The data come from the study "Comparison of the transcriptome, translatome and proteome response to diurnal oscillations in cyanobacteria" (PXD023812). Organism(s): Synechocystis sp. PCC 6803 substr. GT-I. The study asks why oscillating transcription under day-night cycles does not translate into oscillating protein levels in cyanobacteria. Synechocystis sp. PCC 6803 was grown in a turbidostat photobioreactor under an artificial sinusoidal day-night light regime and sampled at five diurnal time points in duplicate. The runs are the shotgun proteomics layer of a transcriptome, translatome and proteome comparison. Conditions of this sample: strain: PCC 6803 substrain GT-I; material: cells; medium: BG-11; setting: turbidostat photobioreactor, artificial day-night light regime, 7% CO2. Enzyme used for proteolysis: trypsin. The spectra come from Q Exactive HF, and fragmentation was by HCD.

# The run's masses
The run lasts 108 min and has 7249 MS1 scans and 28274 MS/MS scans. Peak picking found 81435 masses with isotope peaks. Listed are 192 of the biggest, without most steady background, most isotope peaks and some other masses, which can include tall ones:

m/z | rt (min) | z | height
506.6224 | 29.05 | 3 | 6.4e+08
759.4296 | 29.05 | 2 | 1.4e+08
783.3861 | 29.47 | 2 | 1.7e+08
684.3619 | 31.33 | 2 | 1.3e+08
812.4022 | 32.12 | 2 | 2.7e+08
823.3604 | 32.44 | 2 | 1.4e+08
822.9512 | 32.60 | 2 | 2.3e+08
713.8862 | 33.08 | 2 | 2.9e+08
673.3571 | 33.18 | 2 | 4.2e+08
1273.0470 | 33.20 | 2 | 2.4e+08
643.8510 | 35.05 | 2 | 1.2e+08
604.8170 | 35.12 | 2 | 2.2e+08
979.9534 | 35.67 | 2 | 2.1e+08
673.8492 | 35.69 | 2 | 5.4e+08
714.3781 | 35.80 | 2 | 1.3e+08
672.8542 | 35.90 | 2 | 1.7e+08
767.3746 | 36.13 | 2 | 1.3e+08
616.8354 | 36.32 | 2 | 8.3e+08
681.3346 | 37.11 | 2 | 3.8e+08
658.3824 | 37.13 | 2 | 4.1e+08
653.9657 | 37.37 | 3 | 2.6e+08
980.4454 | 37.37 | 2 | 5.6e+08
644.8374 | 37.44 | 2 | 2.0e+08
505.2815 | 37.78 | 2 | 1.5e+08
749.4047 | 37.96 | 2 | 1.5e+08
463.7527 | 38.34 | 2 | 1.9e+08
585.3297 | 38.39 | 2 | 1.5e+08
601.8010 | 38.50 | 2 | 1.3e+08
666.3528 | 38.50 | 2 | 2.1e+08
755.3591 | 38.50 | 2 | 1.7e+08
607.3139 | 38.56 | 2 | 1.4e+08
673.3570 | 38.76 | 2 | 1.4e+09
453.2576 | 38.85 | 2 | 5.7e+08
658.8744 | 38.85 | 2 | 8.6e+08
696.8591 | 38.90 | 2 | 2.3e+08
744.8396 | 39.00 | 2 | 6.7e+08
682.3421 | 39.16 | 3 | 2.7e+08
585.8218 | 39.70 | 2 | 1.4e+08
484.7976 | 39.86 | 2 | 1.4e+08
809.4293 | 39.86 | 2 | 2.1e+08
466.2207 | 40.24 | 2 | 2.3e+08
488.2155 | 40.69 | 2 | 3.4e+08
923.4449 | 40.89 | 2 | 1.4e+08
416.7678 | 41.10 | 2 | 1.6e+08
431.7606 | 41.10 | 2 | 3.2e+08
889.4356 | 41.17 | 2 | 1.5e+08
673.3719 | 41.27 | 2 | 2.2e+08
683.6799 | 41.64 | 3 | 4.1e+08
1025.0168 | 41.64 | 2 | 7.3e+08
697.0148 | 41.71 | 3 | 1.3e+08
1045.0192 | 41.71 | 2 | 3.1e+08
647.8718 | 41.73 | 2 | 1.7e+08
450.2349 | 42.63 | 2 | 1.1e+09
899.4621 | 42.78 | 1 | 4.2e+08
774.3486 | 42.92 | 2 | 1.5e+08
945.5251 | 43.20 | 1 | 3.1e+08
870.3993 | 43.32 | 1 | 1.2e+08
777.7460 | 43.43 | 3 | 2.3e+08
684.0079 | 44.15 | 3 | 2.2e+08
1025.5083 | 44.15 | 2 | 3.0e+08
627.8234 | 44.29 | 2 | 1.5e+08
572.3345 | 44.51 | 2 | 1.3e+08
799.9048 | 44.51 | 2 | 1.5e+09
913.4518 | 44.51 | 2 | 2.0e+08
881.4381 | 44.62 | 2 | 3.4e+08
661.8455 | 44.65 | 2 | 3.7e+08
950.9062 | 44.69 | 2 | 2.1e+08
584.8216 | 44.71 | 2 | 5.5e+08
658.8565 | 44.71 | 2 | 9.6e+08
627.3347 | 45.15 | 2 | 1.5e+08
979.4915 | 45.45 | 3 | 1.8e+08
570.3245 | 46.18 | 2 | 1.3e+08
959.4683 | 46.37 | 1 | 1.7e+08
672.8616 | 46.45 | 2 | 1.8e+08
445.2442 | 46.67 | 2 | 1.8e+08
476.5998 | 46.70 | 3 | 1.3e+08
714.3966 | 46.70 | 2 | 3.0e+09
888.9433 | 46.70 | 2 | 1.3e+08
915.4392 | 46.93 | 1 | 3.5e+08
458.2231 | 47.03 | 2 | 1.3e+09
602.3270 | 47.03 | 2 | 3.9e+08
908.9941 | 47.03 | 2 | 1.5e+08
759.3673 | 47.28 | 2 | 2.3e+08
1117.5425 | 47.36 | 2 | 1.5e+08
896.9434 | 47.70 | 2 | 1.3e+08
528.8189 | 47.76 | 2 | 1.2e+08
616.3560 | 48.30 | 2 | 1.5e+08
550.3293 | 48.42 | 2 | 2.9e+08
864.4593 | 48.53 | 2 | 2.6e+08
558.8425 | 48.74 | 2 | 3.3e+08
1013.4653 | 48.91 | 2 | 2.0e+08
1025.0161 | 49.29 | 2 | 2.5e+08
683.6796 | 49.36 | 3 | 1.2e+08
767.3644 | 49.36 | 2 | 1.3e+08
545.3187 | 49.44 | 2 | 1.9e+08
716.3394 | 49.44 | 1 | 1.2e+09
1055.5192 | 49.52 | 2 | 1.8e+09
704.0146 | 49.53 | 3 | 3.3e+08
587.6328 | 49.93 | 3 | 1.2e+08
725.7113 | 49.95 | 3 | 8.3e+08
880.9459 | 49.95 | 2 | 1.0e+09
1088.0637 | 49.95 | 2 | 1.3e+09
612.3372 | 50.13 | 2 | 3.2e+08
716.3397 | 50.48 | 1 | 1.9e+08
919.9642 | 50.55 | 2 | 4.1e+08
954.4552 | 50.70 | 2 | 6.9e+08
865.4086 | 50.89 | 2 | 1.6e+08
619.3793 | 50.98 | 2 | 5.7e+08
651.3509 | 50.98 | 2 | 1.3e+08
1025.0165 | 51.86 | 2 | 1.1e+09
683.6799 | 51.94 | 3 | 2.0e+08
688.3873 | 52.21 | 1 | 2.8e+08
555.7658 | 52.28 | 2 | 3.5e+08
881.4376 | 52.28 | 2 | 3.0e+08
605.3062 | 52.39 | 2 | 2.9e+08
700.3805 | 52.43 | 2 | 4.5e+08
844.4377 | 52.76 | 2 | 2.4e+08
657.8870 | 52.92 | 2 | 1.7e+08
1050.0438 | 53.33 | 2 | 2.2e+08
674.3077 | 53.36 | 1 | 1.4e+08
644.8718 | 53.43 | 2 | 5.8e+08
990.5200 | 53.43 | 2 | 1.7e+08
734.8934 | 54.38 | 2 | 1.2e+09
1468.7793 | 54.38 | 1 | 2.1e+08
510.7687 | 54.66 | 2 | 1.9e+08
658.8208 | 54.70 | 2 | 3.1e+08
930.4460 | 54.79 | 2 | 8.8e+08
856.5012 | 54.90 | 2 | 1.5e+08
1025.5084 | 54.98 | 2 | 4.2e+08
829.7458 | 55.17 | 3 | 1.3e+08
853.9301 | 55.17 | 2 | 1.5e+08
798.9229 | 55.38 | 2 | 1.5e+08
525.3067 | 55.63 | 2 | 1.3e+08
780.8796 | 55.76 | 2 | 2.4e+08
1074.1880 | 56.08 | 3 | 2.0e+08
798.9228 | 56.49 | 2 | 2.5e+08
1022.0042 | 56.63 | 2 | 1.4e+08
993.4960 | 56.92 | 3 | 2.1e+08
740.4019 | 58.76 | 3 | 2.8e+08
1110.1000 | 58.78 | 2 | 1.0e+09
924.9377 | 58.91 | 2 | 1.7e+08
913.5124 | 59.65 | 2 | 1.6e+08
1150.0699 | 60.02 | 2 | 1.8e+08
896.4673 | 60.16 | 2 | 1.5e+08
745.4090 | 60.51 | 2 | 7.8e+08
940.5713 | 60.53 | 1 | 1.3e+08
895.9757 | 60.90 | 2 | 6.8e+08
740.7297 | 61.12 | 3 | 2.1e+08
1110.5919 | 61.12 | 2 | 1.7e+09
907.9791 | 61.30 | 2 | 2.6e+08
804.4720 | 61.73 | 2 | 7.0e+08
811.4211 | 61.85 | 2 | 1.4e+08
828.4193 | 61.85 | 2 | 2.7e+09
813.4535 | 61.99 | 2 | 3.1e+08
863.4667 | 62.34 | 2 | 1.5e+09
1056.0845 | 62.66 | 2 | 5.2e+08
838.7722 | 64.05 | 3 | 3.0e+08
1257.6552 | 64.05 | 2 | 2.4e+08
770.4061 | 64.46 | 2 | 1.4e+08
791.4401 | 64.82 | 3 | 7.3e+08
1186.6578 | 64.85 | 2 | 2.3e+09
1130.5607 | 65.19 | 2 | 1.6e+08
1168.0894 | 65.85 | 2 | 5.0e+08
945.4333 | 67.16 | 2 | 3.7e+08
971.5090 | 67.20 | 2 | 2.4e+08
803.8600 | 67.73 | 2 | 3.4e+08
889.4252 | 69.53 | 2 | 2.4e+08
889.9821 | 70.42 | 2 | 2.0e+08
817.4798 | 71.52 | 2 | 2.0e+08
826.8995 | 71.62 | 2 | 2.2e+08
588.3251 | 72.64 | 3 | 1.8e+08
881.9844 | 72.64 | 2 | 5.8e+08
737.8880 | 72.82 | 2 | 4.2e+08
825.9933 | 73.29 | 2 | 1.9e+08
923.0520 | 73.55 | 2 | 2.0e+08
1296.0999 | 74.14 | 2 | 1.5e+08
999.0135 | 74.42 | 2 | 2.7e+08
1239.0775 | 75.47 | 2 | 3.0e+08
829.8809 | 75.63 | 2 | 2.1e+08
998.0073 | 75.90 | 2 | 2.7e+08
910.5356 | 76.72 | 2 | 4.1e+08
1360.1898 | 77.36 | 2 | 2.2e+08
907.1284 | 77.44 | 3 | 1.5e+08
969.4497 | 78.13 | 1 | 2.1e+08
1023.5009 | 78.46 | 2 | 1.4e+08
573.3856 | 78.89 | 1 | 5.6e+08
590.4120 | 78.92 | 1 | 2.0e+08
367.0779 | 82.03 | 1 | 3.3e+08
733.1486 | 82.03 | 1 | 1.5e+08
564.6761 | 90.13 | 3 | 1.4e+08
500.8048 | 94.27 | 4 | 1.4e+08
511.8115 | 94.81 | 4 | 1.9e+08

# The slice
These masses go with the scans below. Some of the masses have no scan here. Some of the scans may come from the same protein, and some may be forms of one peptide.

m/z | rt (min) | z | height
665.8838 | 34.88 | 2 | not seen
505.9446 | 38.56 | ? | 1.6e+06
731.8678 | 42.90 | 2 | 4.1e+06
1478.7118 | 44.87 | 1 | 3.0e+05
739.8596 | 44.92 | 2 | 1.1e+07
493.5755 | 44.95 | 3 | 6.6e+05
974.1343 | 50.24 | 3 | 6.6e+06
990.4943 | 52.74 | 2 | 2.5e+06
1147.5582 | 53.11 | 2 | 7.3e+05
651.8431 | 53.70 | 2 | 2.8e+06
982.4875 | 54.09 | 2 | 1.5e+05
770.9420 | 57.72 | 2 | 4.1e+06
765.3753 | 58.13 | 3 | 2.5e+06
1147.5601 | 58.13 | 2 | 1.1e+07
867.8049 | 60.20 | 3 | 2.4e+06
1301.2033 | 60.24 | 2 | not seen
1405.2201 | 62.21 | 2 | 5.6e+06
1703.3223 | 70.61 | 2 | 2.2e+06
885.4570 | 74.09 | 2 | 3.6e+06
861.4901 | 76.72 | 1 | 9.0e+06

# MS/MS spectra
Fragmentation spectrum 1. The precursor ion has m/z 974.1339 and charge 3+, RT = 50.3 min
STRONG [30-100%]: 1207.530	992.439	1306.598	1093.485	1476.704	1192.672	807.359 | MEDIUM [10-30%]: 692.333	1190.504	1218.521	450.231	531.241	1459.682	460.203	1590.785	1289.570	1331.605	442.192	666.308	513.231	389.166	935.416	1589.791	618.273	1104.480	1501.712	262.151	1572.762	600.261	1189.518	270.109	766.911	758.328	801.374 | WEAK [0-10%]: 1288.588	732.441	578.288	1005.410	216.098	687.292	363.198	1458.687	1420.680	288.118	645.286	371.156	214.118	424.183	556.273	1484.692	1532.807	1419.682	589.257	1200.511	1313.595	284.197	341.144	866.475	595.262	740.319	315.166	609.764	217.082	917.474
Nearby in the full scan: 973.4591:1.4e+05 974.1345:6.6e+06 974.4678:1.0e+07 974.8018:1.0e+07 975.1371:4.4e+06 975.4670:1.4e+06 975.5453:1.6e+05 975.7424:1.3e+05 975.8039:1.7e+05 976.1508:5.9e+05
ID: ATDTAASSANN[+0.9840]VNILGIVNTGQDNQSTSR (50%); or ATDTAASSAN[+0.9840]NVNILGIVNTGQDNQSTSR (45%)
The fragments leave the site open.
Source protein: Sll1835 protein (sll1835, P73111)
Fragment assignments, assuming the first: 262.15 y2, 363.20 y3, 450.23 y4, 578.29 y5, 692.33 y6, 807.36 y7, 935.42 y8, 992.44 y9, 1093.49 y10, 1207.53 y11, 1306.60 y12, 1419.68 y13, 1476.70 y14, 1589.79 y15, 288.12 b3, 389.17 b4, 460.20 b5, 531.24 b6, 618.27 b7, 1005.41 b11, 1104.48 b12, 1218.52 b13, 1331.61 b14, 1501.71 b16, 1189.52 y11-H2O, 1190.50 y11-NH3, 595.26 y11-H2O²⁺, 1288.59 y12-H2O, 1289.57 y12-NH3, 645.29 y12-NH3²⁺, 1458.69 y14-H2O, 1459.68 y14-NH3, 1572.76 y15-NH3, 270.11 b3-H2O, 371.16 b4-H2O, 442.19 b5-H2O, 513.23 b6-H2O, 600.26 b7-H2O, 687.29 b8-H2O, 758.33 b9-H2O, 1200.51 b13-H2O, 1313.60 b14-H2O, 1484.69 b16-NH3, 214.12 internal-VN, 216.10 internal-NT, 217.08 internal-TD, 284.20 internal-ILG, 315.17 internal-VNT, 1420.68 y13 13C, 1590.79 y15 13C

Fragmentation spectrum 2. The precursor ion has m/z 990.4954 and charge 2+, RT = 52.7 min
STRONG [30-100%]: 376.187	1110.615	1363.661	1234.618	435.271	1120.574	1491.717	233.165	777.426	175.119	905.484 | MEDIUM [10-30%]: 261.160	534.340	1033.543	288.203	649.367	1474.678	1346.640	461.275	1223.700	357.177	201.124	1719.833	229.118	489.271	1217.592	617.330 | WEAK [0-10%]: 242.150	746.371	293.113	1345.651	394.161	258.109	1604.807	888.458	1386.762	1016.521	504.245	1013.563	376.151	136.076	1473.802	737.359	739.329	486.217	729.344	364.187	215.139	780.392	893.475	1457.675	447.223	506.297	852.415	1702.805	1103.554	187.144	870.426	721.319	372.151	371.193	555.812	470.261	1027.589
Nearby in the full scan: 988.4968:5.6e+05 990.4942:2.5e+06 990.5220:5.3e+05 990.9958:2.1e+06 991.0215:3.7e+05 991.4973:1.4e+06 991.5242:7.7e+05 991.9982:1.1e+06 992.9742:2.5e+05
ID: FLDLQENSQQQDVFLR (99%)
Source protein: Slr0909 protein (slr0909, Q55375)
Fragment assignments: 175.12 y1, 288.20 y2, 435.27 y3, 534.34 y4, 649.37 y5, 777.43 y6, 905.48 y7, 1033.54 y8, 1120.57 y9, 1234.62 y10, 1363.66 y11, 1491.72 y12, 1604.81 y13, 1719.83 y14, 261.16 b2, 376.19 b3, 489.27 b4, 617.33 b5, 746.37 b6, 888.46 y7-NH3, 1016.52 y8-NH3, 1103.55 y9-NH3, 1217.59 y10-NH3, 1345.65 y11-H2O, 1346.64 y11-NH3, 737.36 y12-H2O²⁺, 1702.81 y14-NH3, 729.34 b6-NH3, 233.17 a2, 461.28 a4, 201.12 internal-LD-CO, 229.12 internal-LD, 242.15 internal-LQ, 258.11 internal-QE, 357.18 internal-DLQ, 371.19 internal-LQE, 372.15 internal-QEN, 470.26 internal-LDLQ, 486.22 internal-DLQE
Likely also present: YETLSYLPPLTDQQIAK/2 at m/z 990.52, with 293.11 b2, 394.16 b3, 870.43 b7, 1013.56 y9, 1110.62 y10, 1223.70 y11, 1386.76 y12, 1473.80 y13

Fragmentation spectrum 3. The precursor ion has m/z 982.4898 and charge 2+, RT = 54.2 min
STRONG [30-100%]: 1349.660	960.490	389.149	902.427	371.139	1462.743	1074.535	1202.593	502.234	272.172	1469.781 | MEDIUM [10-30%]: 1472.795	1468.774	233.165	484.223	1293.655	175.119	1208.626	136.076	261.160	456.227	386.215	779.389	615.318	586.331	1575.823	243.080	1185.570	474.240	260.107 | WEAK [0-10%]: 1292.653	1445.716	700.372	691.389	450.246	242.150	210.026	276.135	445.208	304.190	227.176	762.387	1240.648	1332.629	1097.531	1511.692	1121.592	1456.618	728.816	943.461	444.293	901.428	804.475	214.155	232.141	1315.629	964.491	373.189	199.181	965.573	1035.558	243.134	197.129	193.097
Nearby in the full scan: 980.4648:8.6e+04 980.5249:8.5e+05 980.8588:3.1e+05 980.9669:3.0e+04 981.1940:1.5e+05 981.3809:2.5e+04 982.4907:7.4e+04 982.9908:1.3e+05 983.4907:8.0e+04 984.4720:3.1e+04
ID: EMQIIFQNPYNSLNPR (99%)
Source protein: ABC transporter (sll1927, P73220)
Fragment assignments: 175.12 y1, 272.17 y2, 386.22 y3, 586.33 y5, 700.37 y6, 960.49 y8, 1074.54 y9, 1202.59 y10, 1349.66 y11, 1462.74 y12, 1575.82 y13, 389.15 b3, 502.23 b4, 615.32 b5, 762.39 b6, 943.46 y8-NH3, 1185.57 y10-NH3, 1332.63 y11-NH3, 1445.72 y12-NH3, 243.08 b2-H2O, 371.14 b3-H2O, 484.22 b4-H2O, 474.24 a4, 199.18 internal-II-CO, 214.16 internal-QI-CO, 227.18 internal-II, 233.17 internal-IF-CO, 242.15 internal-QI, 260.11 internal-MQ, 261.16 internal-IF, 276.14 internal-FQ, 373.19 internal-MQI, 136.08 Imm-Y

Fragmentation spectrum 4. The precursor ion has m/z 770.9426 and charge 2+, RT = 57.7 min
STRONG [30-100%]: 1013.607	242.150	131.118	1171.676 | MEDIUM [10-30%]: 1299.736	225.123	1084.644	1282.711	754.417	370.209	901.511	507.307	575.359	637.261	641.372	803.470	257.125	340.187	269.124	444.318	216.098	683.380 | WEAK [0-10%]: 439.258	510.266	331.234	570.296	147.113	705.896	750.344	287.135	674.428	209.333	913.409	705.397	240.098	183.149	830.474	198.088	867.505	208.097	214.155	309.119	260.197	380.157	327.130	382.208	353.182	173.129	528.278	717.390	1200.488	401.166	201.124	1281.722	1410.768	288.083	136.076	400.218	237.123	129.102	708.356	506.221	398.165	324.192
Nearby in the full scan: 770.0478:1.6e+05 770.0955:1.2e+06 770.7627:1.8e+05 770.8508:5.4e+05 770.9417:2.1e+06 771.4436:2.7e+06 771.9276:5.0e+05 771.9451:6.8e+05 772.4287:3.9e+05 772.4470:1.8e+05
ID: LQQSAPIEVMLALK (99%)
Source protein: Carboxyaminopropylagmatine decarboxylase (sll0873, P73562)
Fragment assignments: 147.11 y1, 260.20 y2, 331.23 y3, 444.32 y4, 575.36 y5, 674.43 y6, 803.47 y7, 1013.61 y9, 507.31 y9²⁺, 1084.64 y10, 1171.68 y11, 1299.74 y12, 242.15 b2, 370.21 b3, 528.28 b5, 129.10 y1-H2O, 1281.72 y12-H2O, 1282.71 y12-NH3, 641.37 y12-H2O²⁺, 1410.77 y13-NH3, 705.40 y13-H2O²⁺, 225.12 b2-NH3, 353.18 b3-NH3, 510.27 b5-H2O, 214.16 a2, 198.09 internal-QS-H2O, 216.10 internal-QS, 257.13 internal-QQ, 269.12 internal-QSA-H2O, 287.14 internal-QSA, 340.19 internal-PIE, 439.26 internal-PIEV, 570.30 internal-PIEVM, 683.38 internal-PIEVML, 705.90 y13-H2O²⁺ 13C

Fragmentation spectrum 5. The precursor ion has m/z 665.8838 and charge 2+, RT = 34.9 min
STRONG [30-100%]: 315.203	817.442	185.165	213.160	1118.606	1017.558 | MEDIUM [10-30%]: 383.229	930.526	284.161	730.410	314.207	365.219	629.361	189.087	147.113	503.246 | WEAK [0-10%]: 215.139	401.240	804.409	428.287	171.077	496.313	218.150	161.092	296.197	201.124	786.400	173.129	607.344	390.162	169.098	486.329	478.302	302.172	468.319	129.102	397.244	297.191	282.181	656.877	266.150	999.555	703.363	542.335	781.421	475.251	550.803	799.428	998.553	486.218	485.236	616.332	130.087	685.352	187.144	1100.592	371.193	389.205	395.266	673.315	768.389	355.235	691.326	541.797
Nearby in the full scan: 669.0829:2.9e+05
ID: unidentified

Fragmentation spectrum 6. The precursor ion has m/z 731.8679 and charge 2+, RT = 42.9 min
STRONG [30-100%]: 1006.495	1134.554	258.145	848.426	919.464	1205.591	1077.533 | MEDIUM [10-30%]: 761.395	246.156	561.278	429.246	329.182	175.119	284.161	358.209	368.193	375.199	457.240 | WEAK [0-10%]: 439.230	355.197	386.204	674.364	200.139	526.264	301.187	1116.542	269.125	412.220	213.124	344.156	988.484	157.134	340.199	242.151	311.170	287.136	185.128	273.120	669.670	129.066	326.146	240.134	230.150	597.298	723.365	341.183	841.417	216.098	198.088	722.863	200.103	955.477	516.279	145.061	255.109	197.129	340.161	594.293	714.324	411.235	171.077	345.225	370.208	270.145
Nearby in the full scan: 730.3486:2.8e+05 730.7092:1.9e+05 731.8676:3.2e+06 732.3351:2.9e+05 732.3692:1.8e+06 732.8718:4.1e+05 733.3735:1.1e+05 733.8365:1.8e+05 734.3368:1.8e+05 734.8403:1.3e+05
ID: SGLAGASASSLWEAR (99%)
Source protein: Carboxyaminopropylagmatine decarboxylase (sll0873, P73562)
Fragment assignments: 175.12 y1, 246.16 y2, 375.20 y3, 561.28 y4, 674.36 y5, 761.40 y6, 848.43 y7, 919.46 y8, 1006.50 y9, 1077.53 y10, 1134.55 y11, 1205.59 y12, 145.06 b2, 258.15 b3, 329.18 b4, 386.20 b5, 457.24 b6, 988.48 y9-H2O, 1116.54 y11-H2O, 594.29 y12-H2O²⁺, 240.13 b3-H2O, 311.17 b4-H2O, 368.19 b5-H2O, 439.23 b6-H2O, 526.26 b7-H2O, 597.30 b8-H2O, 230.15 a3, 301.19 a4, 358.21 a5, 429.25 a6, 722.86 precursor-H2O²⁺, 129.07 internal-AG, 157.13 internal-LA-CO, 185.13 internal-LA, 198.09 internal-GAS-H2O, 200.10 internal-AGA, 216.10 internal-GAS, 242.15 internal-GLA, 287.14 internal-AGAS, 723.37 precursor-H2O²⁺ 13C

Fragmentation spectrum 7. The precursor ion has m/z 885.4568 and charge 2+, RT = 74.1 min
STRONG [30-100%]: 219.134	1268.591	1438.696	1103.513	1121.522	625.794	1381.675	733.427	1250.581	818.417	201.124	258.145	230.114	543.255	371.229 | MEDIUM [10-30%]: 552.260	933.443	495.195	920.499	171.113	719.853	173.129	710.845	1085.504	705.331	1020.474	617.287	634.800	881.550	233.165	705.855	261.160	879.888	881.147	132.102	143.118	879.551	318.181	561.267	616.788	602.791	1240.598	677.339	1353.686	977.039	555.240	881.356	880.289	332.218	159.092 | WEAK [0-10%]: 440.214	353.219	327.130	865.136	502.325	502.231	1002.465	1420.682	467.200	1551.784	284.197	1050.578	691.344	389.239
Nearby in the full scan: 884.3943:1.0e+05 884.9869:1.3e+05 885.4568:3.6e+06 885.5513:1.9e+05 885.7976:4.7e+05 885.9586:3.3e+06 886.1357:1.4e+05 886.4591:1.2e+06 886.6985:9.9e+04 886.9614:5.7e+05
ID: DQNHPLLDSTFLGLSL (99%)
Source protein: dTDP-6-deoxy-L-mannose-dehydrogenase (rfbC, P72887)
Fragment assignments: 132.10 y1, 219.13 y2, 332.22 y3, 389.24 y4, 502.33 y5, 495.20 b4, 705.33 b6, 818.42 b7, 933.44 b8, 1020.47 b9, 1121.52 b10, 561.27 b10²⁺, 1268.59 b11, 634.80 b11²⁺, 1381.68 b12, 691.34 b12²⁺, 1438.70 b13, 719.85 b13²⁺, 1551.78 b14, 201.12 y2-H2O, 371.23 y4-H2O, 1002.47 b9-H2O, 502.23 b9-NH3²⁺, 1103.51 b10-H2O, 552.26 b10-H2O²⁺, 1250.58 b11-H2O, 625.79 b11-H2O²⁺, 1420.68 b13-H2O, 710.85 b13-H2O²⁺, 467.20 a4, 677.34 a6, 1240.60 a11, 1353.69 a12, 143.12 internal-LG-CO, 171.11 internal-LG, 233.17 internal-FL-CO, 258.15 internal-GLS, 261.16 internal-FL, 284.20 internal-LGL, 318.18 internal-FLG

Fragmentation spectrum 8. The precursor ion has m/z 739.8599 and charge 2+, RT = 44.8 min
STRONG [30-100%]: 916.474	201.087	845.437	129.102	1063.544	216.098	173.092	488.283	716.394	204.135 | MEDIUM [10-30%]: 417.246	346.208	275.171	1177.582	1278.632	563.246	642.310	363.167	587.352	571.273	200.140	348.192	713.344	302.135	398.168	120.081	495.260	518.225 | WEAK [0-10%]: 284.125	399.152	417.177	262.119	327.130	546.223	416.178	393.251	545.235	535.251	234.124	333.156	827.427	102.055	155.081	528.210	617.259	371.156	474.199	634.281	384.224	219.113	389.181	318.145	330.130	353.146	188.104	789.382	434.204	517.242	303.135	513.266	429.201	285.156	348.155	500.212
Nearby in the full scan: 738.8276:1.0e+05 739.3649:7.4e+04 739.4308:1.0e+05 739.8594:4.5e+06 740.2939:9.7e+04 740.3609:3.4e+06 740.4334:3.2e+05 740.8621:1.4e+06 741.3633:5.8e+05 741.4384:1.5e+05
ID: AETNFAEEVAAAAKG (99%)
Source protein: Elongation factor Ts (tsf, P74070)
Fragment assignments: 204.14 y2, 275.17 y3, 346.21 y4, 417.25 y5, 488.28 y6, 587.35 y7, 716.39 y8, 845.44 y9, 916.47 y10, 1063.54 y11, 1177.58 y12, 1278.63 y13, 201.09 b2, 302.14 b3, 416.18 b4, 563.25 b5, 634.28 b6, 827.43 y9-H2O, 284.13 b3-H2O, 398.17 b4-H2O, 399.15 b4-NH3, 545.24 b5-H2O, 546.22 b5-NH3, 617.26 b6-NH3, 173.09 a2, 535.25 a5, 188.10 internal-TN-CO, 200.14 internal-AK, 216.10 internal-TN, 219.11 internal-FA, 234.12 internal-NF-CO, 262.12 internal-NF, 285.16 internal-AAAA, 330.13 internal-AEE, 333.16 internal-NFA, 348.16 internal-FAE, 363.17 internal-TNF, 429.20 internal-AEEV, 434.20 internal-TNFA, 102.06 Imm-E, 120.08 Imm-F

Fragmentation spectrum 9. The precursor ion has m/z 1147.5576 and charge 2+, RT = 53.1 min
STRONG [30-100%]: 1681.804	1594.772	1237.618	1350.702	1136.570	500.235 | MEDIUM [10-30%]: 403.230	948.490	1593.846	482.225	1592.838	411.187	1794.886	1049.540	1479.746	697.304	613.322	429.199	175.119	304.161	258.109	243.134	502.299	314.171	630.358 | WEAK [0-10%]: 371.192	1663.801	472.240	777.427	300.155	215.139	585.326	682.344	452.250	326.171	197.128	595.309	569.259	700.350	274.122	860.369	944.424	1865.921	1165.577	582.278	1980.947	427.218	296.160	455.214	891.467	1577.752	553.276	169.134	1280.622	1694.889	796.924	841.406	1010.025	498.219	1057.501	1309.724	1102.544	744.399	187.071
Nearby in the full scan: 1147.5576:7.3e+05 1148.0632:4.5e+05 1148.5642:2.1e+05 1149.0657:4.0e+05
ID: ELADALSN[+0.9840]ELTSTGNFQVVER (99%)
Source protein: Sll1835 protein (sll1835, P73111)
Fragment assignments: 175.12 y1, 304.16 y2, 403.23 y3, 502.30 y4, 630.36 y5, 777.43 y6, 891.47 y7, 948.49 y8, 1049.54 y9, 1136.57 y10, 1237.62 y11, 1350.70 y12, 1479.75 y13, 1594.77 y14, 1681.80 y15, 841.41 y15²⁺, 1794.89 y16, 1865.92 y17, 1980.95 y18, 243.13 b2, 314.17 b3, 429.20 b4, 500.24 b5, 613.32 b6, 700.35 b7, 944.42 b9, 1057.50 b10, 1577.75 y14-NH3, 1663.80 y15-H2O, 296.16 b3-H2O, 411.19 b4-H2O, 482.23 b5-H2O, 595.31 b6-H2O, 682.34 b7-H2O, 215.14 a2, 472.24 a5, 585.33 a6, 187.07 internal-AD, 258.11 internal-ADA, 300.16 internal-LAD, 371.19 internal-LADA

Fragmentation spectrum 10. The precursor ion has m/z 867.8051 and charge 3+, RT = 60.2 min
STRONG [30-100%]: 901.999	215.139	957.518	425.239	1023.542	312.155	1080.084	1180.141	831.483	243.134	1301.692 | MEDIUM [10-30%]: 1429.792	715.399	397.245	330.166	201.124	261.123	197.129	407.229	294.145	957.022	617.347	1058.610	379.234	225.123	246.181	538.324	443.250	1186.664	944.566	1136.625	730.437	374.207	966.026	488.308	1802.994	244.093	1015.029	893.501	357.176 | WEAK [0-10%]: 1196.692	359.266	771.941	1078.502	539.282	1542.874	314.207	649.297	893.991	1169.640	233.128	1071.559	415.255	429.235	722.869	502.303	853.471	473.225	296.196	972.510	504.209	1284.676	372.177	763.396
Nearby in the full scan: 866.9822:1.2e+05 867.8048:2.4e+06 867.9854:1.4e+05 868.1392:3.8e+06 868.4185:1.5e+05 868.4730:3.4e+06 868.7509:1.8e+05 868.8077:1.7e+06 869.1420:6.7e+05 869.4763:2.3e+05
ID: ELSLLDQPYIKDQNLTIEELVK (99%)
Source protein: Elongation factor Ts (tsf, P74070)
Fragment assignments: 246.18 y2, 359.27 y3, 488.31 y4, 617.35 y5, 730.44 y6, 831.48 y7, 944.57 y8, 1058.61 y9, 1186.66 y10, 1301.69 y11, 1429.79 y12, 715.40 y12²⁺, 1542.87 y13, 771.94 y13²⁺, 853.47 y14²⁺, 1802.99 y15, 902.00 y15²⁺, 966.03 y16²⁺, 1023.54 y17²⁺, 1080.08 y18²⁺, 1136.63 y19²⁺, 1180.14 y20²⁺, 243.13 b2, 330.17 b3, 443.25 b4, 1169.64 y10-NH3, 1284.68 y11-NH3, 957.02 y16-H2O²⁺, 957.52 y16-NH3²⁺, 1015.03 y17-NH3²⁺, 225.12 b2-H2O, 312.16 b3-H2O, 425.24 b4-H2O, 538.32 b5-H2O, 763.40 b13-H2O²⁺, 215.14 a2, 415.26 a4, 201.12 internal-LS, 233.13 internal-PY-CO, 244.09 internal-DQ, 261.12 internal-PY, 296.20 internal-LSL-H2O, 314.21 internal-LSL, 357.18 internal-LDQ, 372.18 internal-IEE, 374.21 internal-PYI, 429.24 internal-SLLD, 473.23 internal-TIEE, 502.30 internal-PYIK, 504.21 internal-DQPY

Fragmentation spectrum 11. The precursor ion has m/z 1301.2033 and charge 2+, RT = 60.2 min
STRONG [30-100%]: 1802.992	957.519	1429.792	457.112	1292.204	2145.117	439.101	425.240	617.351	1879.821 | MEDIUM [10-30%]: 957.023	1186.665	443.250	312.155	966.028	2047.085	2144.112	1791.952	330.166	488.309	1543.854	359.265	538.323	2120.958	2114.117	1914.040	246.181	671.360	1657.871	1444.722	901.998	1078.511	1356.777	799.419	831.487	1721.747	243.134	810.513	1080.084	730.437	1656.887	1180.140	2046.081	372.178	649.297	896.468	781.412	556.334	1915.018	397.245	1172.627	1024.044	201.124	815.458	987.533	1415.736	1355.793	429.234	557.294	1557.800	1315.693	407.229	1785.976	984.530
The same neutral mass as scan 10, at another charge and at about the same time. Recurring here: that scan's y7, y10, y12, y15, y15²⁺, y16²⁺, y18²⁺ and y20²⁺.
ID: ELSLLDQPYIKDQNLTIEELVK (99%)
Source protein: Elongation factor Ts (tsf, P74070)
Fragment assignments: 246.18 y2, 359.27 y3, 488.31 y4, 617.35 y5, 730.44 y6, 831.49 y7, 1186.67 y10, 1429.79 y12, 1802.99 y15, 902.00 y15²⁺, 966.03 y16²⁺, 2046.08 y17, 1080.08 y18²⁺, 1180.14 y20²⁺, 243.13 b2, 330.17 b3, 443.25 b4, 556.33 b5, 671.36 b6, 799.42 b7, 896.47 b8, 1172.63 b10, 1415.74 b12, 2114.12 b18, 1785.98 y15-NH3, 957.02 y16-H2O²⁺, 957.52 y16-NH3²⁺, 312.16 b3-H2O, 425.24 b4-H2O, 538.32 b5-H2O, 781.41 b7-H2O, 1292.20 precursor-H2O²⁺, 201.12 internal-LS, 372.18 internal-IEE, 429.23 internal-SLLD, 2047.09 y17 13C

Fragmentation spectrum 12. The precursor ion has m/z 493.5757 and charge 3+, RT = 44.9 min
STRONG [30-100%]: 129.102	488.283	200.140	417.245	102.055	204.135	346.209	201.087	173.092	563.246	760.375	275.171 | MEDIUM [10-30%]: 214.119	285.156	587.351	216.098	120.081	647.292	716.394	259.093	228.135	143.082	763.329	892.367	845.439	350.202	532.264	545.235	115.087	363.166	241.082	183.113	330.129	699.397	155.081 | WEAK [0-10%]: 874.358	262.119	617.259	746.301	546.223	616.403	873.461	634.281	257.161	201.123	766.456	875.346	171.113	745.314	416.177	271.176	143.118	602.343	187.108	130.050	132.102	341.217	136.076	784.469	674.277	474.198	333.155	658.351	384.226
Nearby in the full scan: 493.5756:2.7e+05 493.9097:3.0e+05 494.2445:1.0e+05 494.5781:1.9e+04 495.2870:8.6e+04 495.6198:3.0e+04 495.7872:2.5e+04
Same neutral mass as scan 8, in a different charge state and at about the same time. The peaks in common include scan 8's y2, y3, y4, y5, y6, y7, y8 and y9.
ID: AETNFAEEVAAAAKG (99%)
Source protein: Elongation factor Ts (tsf, P74070)
Fragment assignments: 204.14 y2, 275.17 y3, 346.21 y4, 417.25 y5, 488.28 y6, 587.35 y7, 716.39 y8, 845.44 y9, 201.09 b2, 416.18 b4, 563.25 b5, 634.28 b6, 763.33 b7, 892.37 b8, 187.11 y2-NH3, 257.16 y3-H2O, 545.24 b5-H2O, 546.22 b5-NH3, 617.26 b6-NH3, 745.31 b7-H2O, 746.30 b7-NH3, 874.36 b8-H2O, 875.35 b8-NH3, 173.09 a2, 115.09 internal-AA-CO, 143.08 internal-AA, 143.12 internal-VA-CO, 171.11 internal-VA, 200.14 internal-AK, 214.12 internal-AAA, 216.10 internal-TN, 241.08 internal-EE-H2O, 259.09 internal-EE, 262.12 internal-NF, 271.18 internal-AAK, 285.16 internal-AAAA, 330.13 internal-AEE, 333.16 internal-NFA, 363.17 internal-TNF, 102.06 Imm-E, 120.08 Imm-F

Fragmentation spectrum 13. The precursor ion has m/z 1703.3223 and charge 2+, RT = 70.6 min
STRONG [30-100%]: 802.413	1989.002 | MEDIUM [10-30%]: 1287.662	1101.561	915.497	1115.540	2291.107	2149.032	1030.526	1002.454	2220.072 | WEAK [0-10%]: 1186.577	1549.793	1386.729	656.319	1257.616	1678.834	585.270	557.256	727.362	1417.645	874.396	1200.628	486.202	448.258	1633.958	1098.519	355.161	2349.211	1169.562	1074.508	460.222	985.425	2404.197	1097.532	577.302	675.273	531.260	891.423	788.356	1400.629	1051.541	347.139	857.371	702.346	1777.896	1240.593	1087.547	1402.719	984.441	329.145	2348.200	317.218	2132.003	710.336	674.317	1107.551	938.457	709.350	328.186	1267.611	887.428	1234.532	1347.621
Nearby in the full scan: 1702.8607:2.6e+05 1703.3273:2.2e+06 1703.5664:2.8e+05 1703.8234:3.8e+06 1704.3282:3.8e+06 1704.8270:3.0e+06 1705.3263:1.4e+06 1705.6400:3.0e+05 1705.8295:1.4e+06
ID: DLVNDVAM[+15.9949]QIAAC[+57.0215]PNVEYVSVADIPQEMVAK (99%)
Source protein: Elongation factor Ts (tsf, P74070)
Fragment assignments: 317.22 y3, 448.26 y4, 577.30 y5, 802.41 y7, 915.50 y8, 1030.53 y9, 1101.56 y10, 1200.63 y11, 1287.66 y12, 1386.73 y13, 1549.79 y14, 1678.83 y15, 1777.90 y16, 1989.00 y18, 2149.03 y19, 2220.07 y20, 2291.11 y21, 2404.20 y22, 328.19 b3, 557.26 b5, 656.32 b6, 727.36 b7, 874.40 b8, 1002.45 b9, 1115.54 b10, 1186.58 b11, 1257.62 b12, 1417.65 b13, 2132.00 y19-NH3, 709.35 b7-H2O, 710.34 b7-NH3, 857.37 b8-NH3, 938.46 b9-CH4SO, 984.44 b9-H2O, 985.43 b9-NH3, 1051.54 b10-CH4SO, 1097.53 b10-H2O, 1098.52 b10-NH3, 1240.59 b12-NH3, 1400.63 b13-NH3, 1087.55 a10, 329.15 internal-VND, 347.14 internal-AM[+15.9949]Q, 355.16 internal-PQE, 460.22 internal-AM[+15.9949]QI, 486.20 internal-PQEM, 585.27 internal-PQEMV, 702.35 internal-PNVEYV

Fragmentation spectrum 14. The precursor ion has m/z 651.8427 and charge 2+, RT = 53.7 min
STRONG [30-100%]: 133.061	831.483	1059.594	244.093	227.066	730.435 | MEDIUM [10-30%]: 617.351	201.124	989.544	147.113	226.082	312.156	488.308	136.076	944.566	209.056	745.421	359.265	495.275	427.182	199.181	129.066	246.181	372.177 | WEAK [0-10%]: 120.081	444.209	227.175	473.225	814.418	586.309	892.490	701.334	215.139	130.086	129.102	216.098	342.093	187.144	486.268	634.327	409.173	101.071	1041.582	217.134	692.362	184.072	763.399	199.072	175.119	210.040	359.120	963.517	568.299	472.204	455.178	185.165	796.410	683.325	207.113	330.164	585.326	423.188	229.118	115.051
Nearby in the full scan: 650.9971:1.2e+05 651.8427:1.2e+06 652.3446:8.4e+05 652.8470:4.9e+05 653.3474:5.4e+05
Against scan 11, this peptide measures about 1298.72 Da lighter. Recurring here: that scan's y2, y3, y4, y5, y6 and y7.
ID: DQN[+0.9840]LTIEELVK (99%)
Source protein: Elongation factor Ts (tsf, P74070)
Fragment assignments: 147.11 y1, 246.18 y2, 359.27 y3, 488.31 y4, 617.35 y5, 730.44 y6, 831.48 y7, 944.57 y8, 1059.59 y9, 244.09 b2, 359.12 b3, 472.20 b4, 129.10 y1-H2O, 130.09 y1-NH3, 1041.58 y9-H2O, 585.33 y10-H2O²⁺, 226.08 b2-H2O, 227.07 b2-NH3, 342.09 b3-NH3, 455.18 b4-NH3, 216.10 a2, 444.21 a4, 187.14 internal-LT-CO, 201.12 internal-N[+0.9840]L-CO, 215.14 internal-LT, 229.12 internal-N[+0.9840]L, 312.16 internal-N[+0.9840]LT-H2O, 330.16 internal-N[+0.9840]LT, 372.18 internal-IEE, 473.23 internal-TIEE, 101.07 Imm-Q

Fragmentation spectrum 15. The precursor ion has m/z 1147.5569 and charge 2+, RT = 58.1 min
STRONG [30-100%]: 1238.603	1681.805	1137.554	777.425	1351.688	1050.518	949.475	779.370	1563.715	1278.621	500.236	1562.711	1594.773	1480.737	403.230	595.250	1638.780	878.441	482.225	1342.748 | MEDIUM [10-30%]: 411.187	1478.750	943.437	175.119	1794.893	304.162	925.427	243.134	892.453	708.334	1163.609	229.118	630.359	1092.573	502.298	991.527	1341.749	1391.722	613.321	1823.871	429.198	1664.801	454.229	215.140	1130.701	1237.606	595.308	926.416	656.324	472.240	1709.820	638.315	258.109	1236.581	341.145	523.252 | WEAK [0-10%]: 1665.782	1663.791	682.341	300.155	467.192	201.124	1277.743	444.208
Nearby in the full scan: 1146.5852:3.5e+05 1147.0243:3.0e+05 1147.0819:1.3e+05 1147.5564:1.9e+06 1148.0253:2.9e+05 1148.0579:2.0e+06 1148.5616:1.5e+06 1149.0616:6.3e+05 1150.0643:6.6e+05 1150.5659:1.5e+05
The same precursor as scan 9, but 5 min later. A modification may sit on another residue here, which would move the fragments between the two sites. Recurring here: scan 9's y2, y3, y4, y5, y6, y14, y15 and y16.
ID: ELADALSNELTSTGN[+0.9840]FQVVER (99%)
Source protein: Sll1835 protein (sll1835, P73111)
Fragment assignments: 175.12 y1, 304.16 y2, 403.23 y3, 502.30 y4, 630.36 y5, 777.43 y6, 892.45 y7, 949.48 y8, 1050.52 y9, 1137.55 y10, 1238.60 y11, 1351.69 y12, 1480.74 y13, 1594.77 y14, 1681.81 y15, 1794.89 y16, 243.13 b2, 429.20 b4, 500.24 b5, 613.32 b6, 943.44 b9, 1663.79 y15-H2O, 411.19 b4-H2O, 482.23 b5-H2O, 595.31 b6-H2O, 682.34 b7-H2O, 925.43 b9-H2O, 926.42 b9-NH3, 215.14 a2, 472.24 a5, 201.12 internal-LS, 229.12 internal-VE, 258.11 internal-ADA, 300.16 internal-LAD, 444.21 internal-LSNE, 1664.80 y15-H2O 13C

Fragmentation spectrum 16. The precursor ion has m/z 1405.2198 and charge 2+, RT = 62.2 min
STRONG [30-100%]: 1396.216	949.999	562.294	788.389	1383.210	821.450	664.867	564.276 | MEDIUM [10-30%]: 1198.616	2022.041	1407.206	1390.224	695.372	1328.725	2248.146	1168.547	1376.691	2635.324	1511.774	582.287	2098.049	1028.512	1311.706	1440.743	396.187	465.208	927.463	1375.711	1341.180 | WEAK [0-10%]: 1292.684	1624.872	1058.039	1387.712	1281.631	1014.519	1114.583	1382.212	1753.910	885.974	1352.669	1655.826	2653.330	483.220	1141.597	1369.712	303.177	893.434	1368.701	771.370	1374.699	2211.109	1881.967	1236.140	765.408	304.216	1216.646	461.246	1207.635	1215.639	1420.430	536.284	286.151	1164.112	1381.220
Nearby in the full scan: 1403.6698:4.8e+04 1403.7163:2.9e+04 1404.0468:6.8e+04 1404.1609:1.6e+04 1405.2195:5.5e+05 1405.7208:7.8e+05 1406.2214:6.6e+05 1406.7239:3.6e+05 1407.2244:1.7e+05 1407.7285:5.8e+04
ID: [-17.0265]-QNLGSVLSEQELAELGLTRPETSAQR (99%)
Source protein: Sll1835 protein (sll1835, P73111)
Fragment assignments: 303.18 y2, 461.25 y4, 562.29 y5, 788.39 y7, 1215.64 y11, 1328.73 y12, 821.45 y15²⁺, 885.97 y16²⁺, 950.00 y17²⁺, 1014.52 y18²⁺, 1058.04 y19²⁺, 1114.58 y20²⁺, 1164.11 y21²⁺, 1207.64 y22²⁺, 1236.14 y23²⁺, 1292.68 y24²⁺, 396.19 b4, 483.22 b5, 582.29 b6, 695.37 b7, 1168.55 b11, 1281.63 b12, 1352.67 b13, 2022.04 b19, 2248.15 b21, 2635.32 b25, 286.15 y2-NH3, 771.37 y7-NH3, 927.46 y8-NH3, 1028.51 y9-NH3, 1141.60 y10-NH3, 1198.62 y11-NH3, 1311.71 y12-NH3, 1440.74 y13-NH3, 1511.77 y14-NH3, 1624.87 y15-NH3, 1753.91 y16-NH3, 1881.97 y17-NH3, 2098.05 y19-NH3, 2211.11 y20-NH3, 1341.18 y25-NH3²⁺, 465.21 b5-H2O, 564.28 b6-H2O, 893.43 b9-H2O, 1396.22 precursor-H2O²⁺, 1216.65 y11 13C

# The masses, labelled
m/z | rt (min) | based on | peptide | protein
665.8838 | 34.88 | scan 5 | unknown | -
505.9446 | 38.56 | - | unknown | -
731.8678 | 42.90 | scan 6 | SGLAGASASSLWEAR | sll0873
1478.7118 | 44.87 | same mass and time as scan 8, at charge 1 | AETNFAEEVAAAAKG | tsf
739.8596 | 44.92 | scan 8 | AETNFAEEVAAAAKG | tsf
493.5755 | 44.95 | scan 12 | AETNFAEEVAAAAKG | tsf
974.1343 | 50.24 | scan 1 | ATDTAASSANN[+0.9840]VNILGIVNTGQDNQSTSR (site uncertain) | Sll1835 protein (P73111)
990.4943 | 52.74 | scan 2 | FLDLQENSQQQDVFLR | Slr0909 protein (Q55375)
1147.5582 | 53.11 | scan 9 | ELADALSN[+0.9840]ELTSTGNFQVVER | Sll1835 protein (P73111)
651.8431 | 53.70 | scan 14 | DQN[+0.9840]LTIEELVK | tsf
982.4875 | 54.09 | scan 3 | EMQIIFQNPYNSLNPR | ABC transporter (P73220)
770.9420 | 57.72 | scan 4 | LQQSAPIEVMLALK | sll0873
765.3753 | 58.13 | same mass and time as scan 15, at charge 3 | ELADALSNELTSTGN[+0.9840]FQVVER | Sll1835 protein (P73111)
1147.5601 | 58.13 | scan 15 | ELADALSNELTSTGN[+0.9840]FQVVER | Sll1835 protein (P73111)
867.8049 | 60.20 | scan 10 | ELSLLDQPYIKDQNLTIEELVK | tsf
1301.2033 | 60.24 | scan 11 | ELSLLDQPYIKDQNLTIEELVK | tsf
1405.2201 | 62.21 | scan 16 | [-17.0265]-QNLGSVLSEQELAELGLTRPETSAQR | Sll1835 protein (P73111)
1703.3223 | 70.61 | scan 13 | DLVNDVAM[+15.9949]QIAAC[+57.0215]PNVEYVSVADIPQEMVAK | tsf
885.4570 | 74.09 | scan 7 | DQNHPLLDSTFLGLSL | rfbC
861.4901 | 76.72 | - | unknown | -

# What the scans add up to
- Scans 1, 9, 15 and 16: 3 peptides of Sll1835 protein (sll1835, P73111). These scans cover residues 65-111 and 187-215 of its 265 residues.
- Scans 4 and 6: 2 peptides of Carboxyaminopropylagmatine decarboxylase (sll0873, P73562). These scans cover residues 39-52 and 65-79 of its 387 residues.
- Scans 8, 10, 11, 12, 13 and 14: 4 peptides of Elongation factor Ts (tsf, P74070). These scans cover residues 93-123, 156-177 and 204-218 of its 218 residues.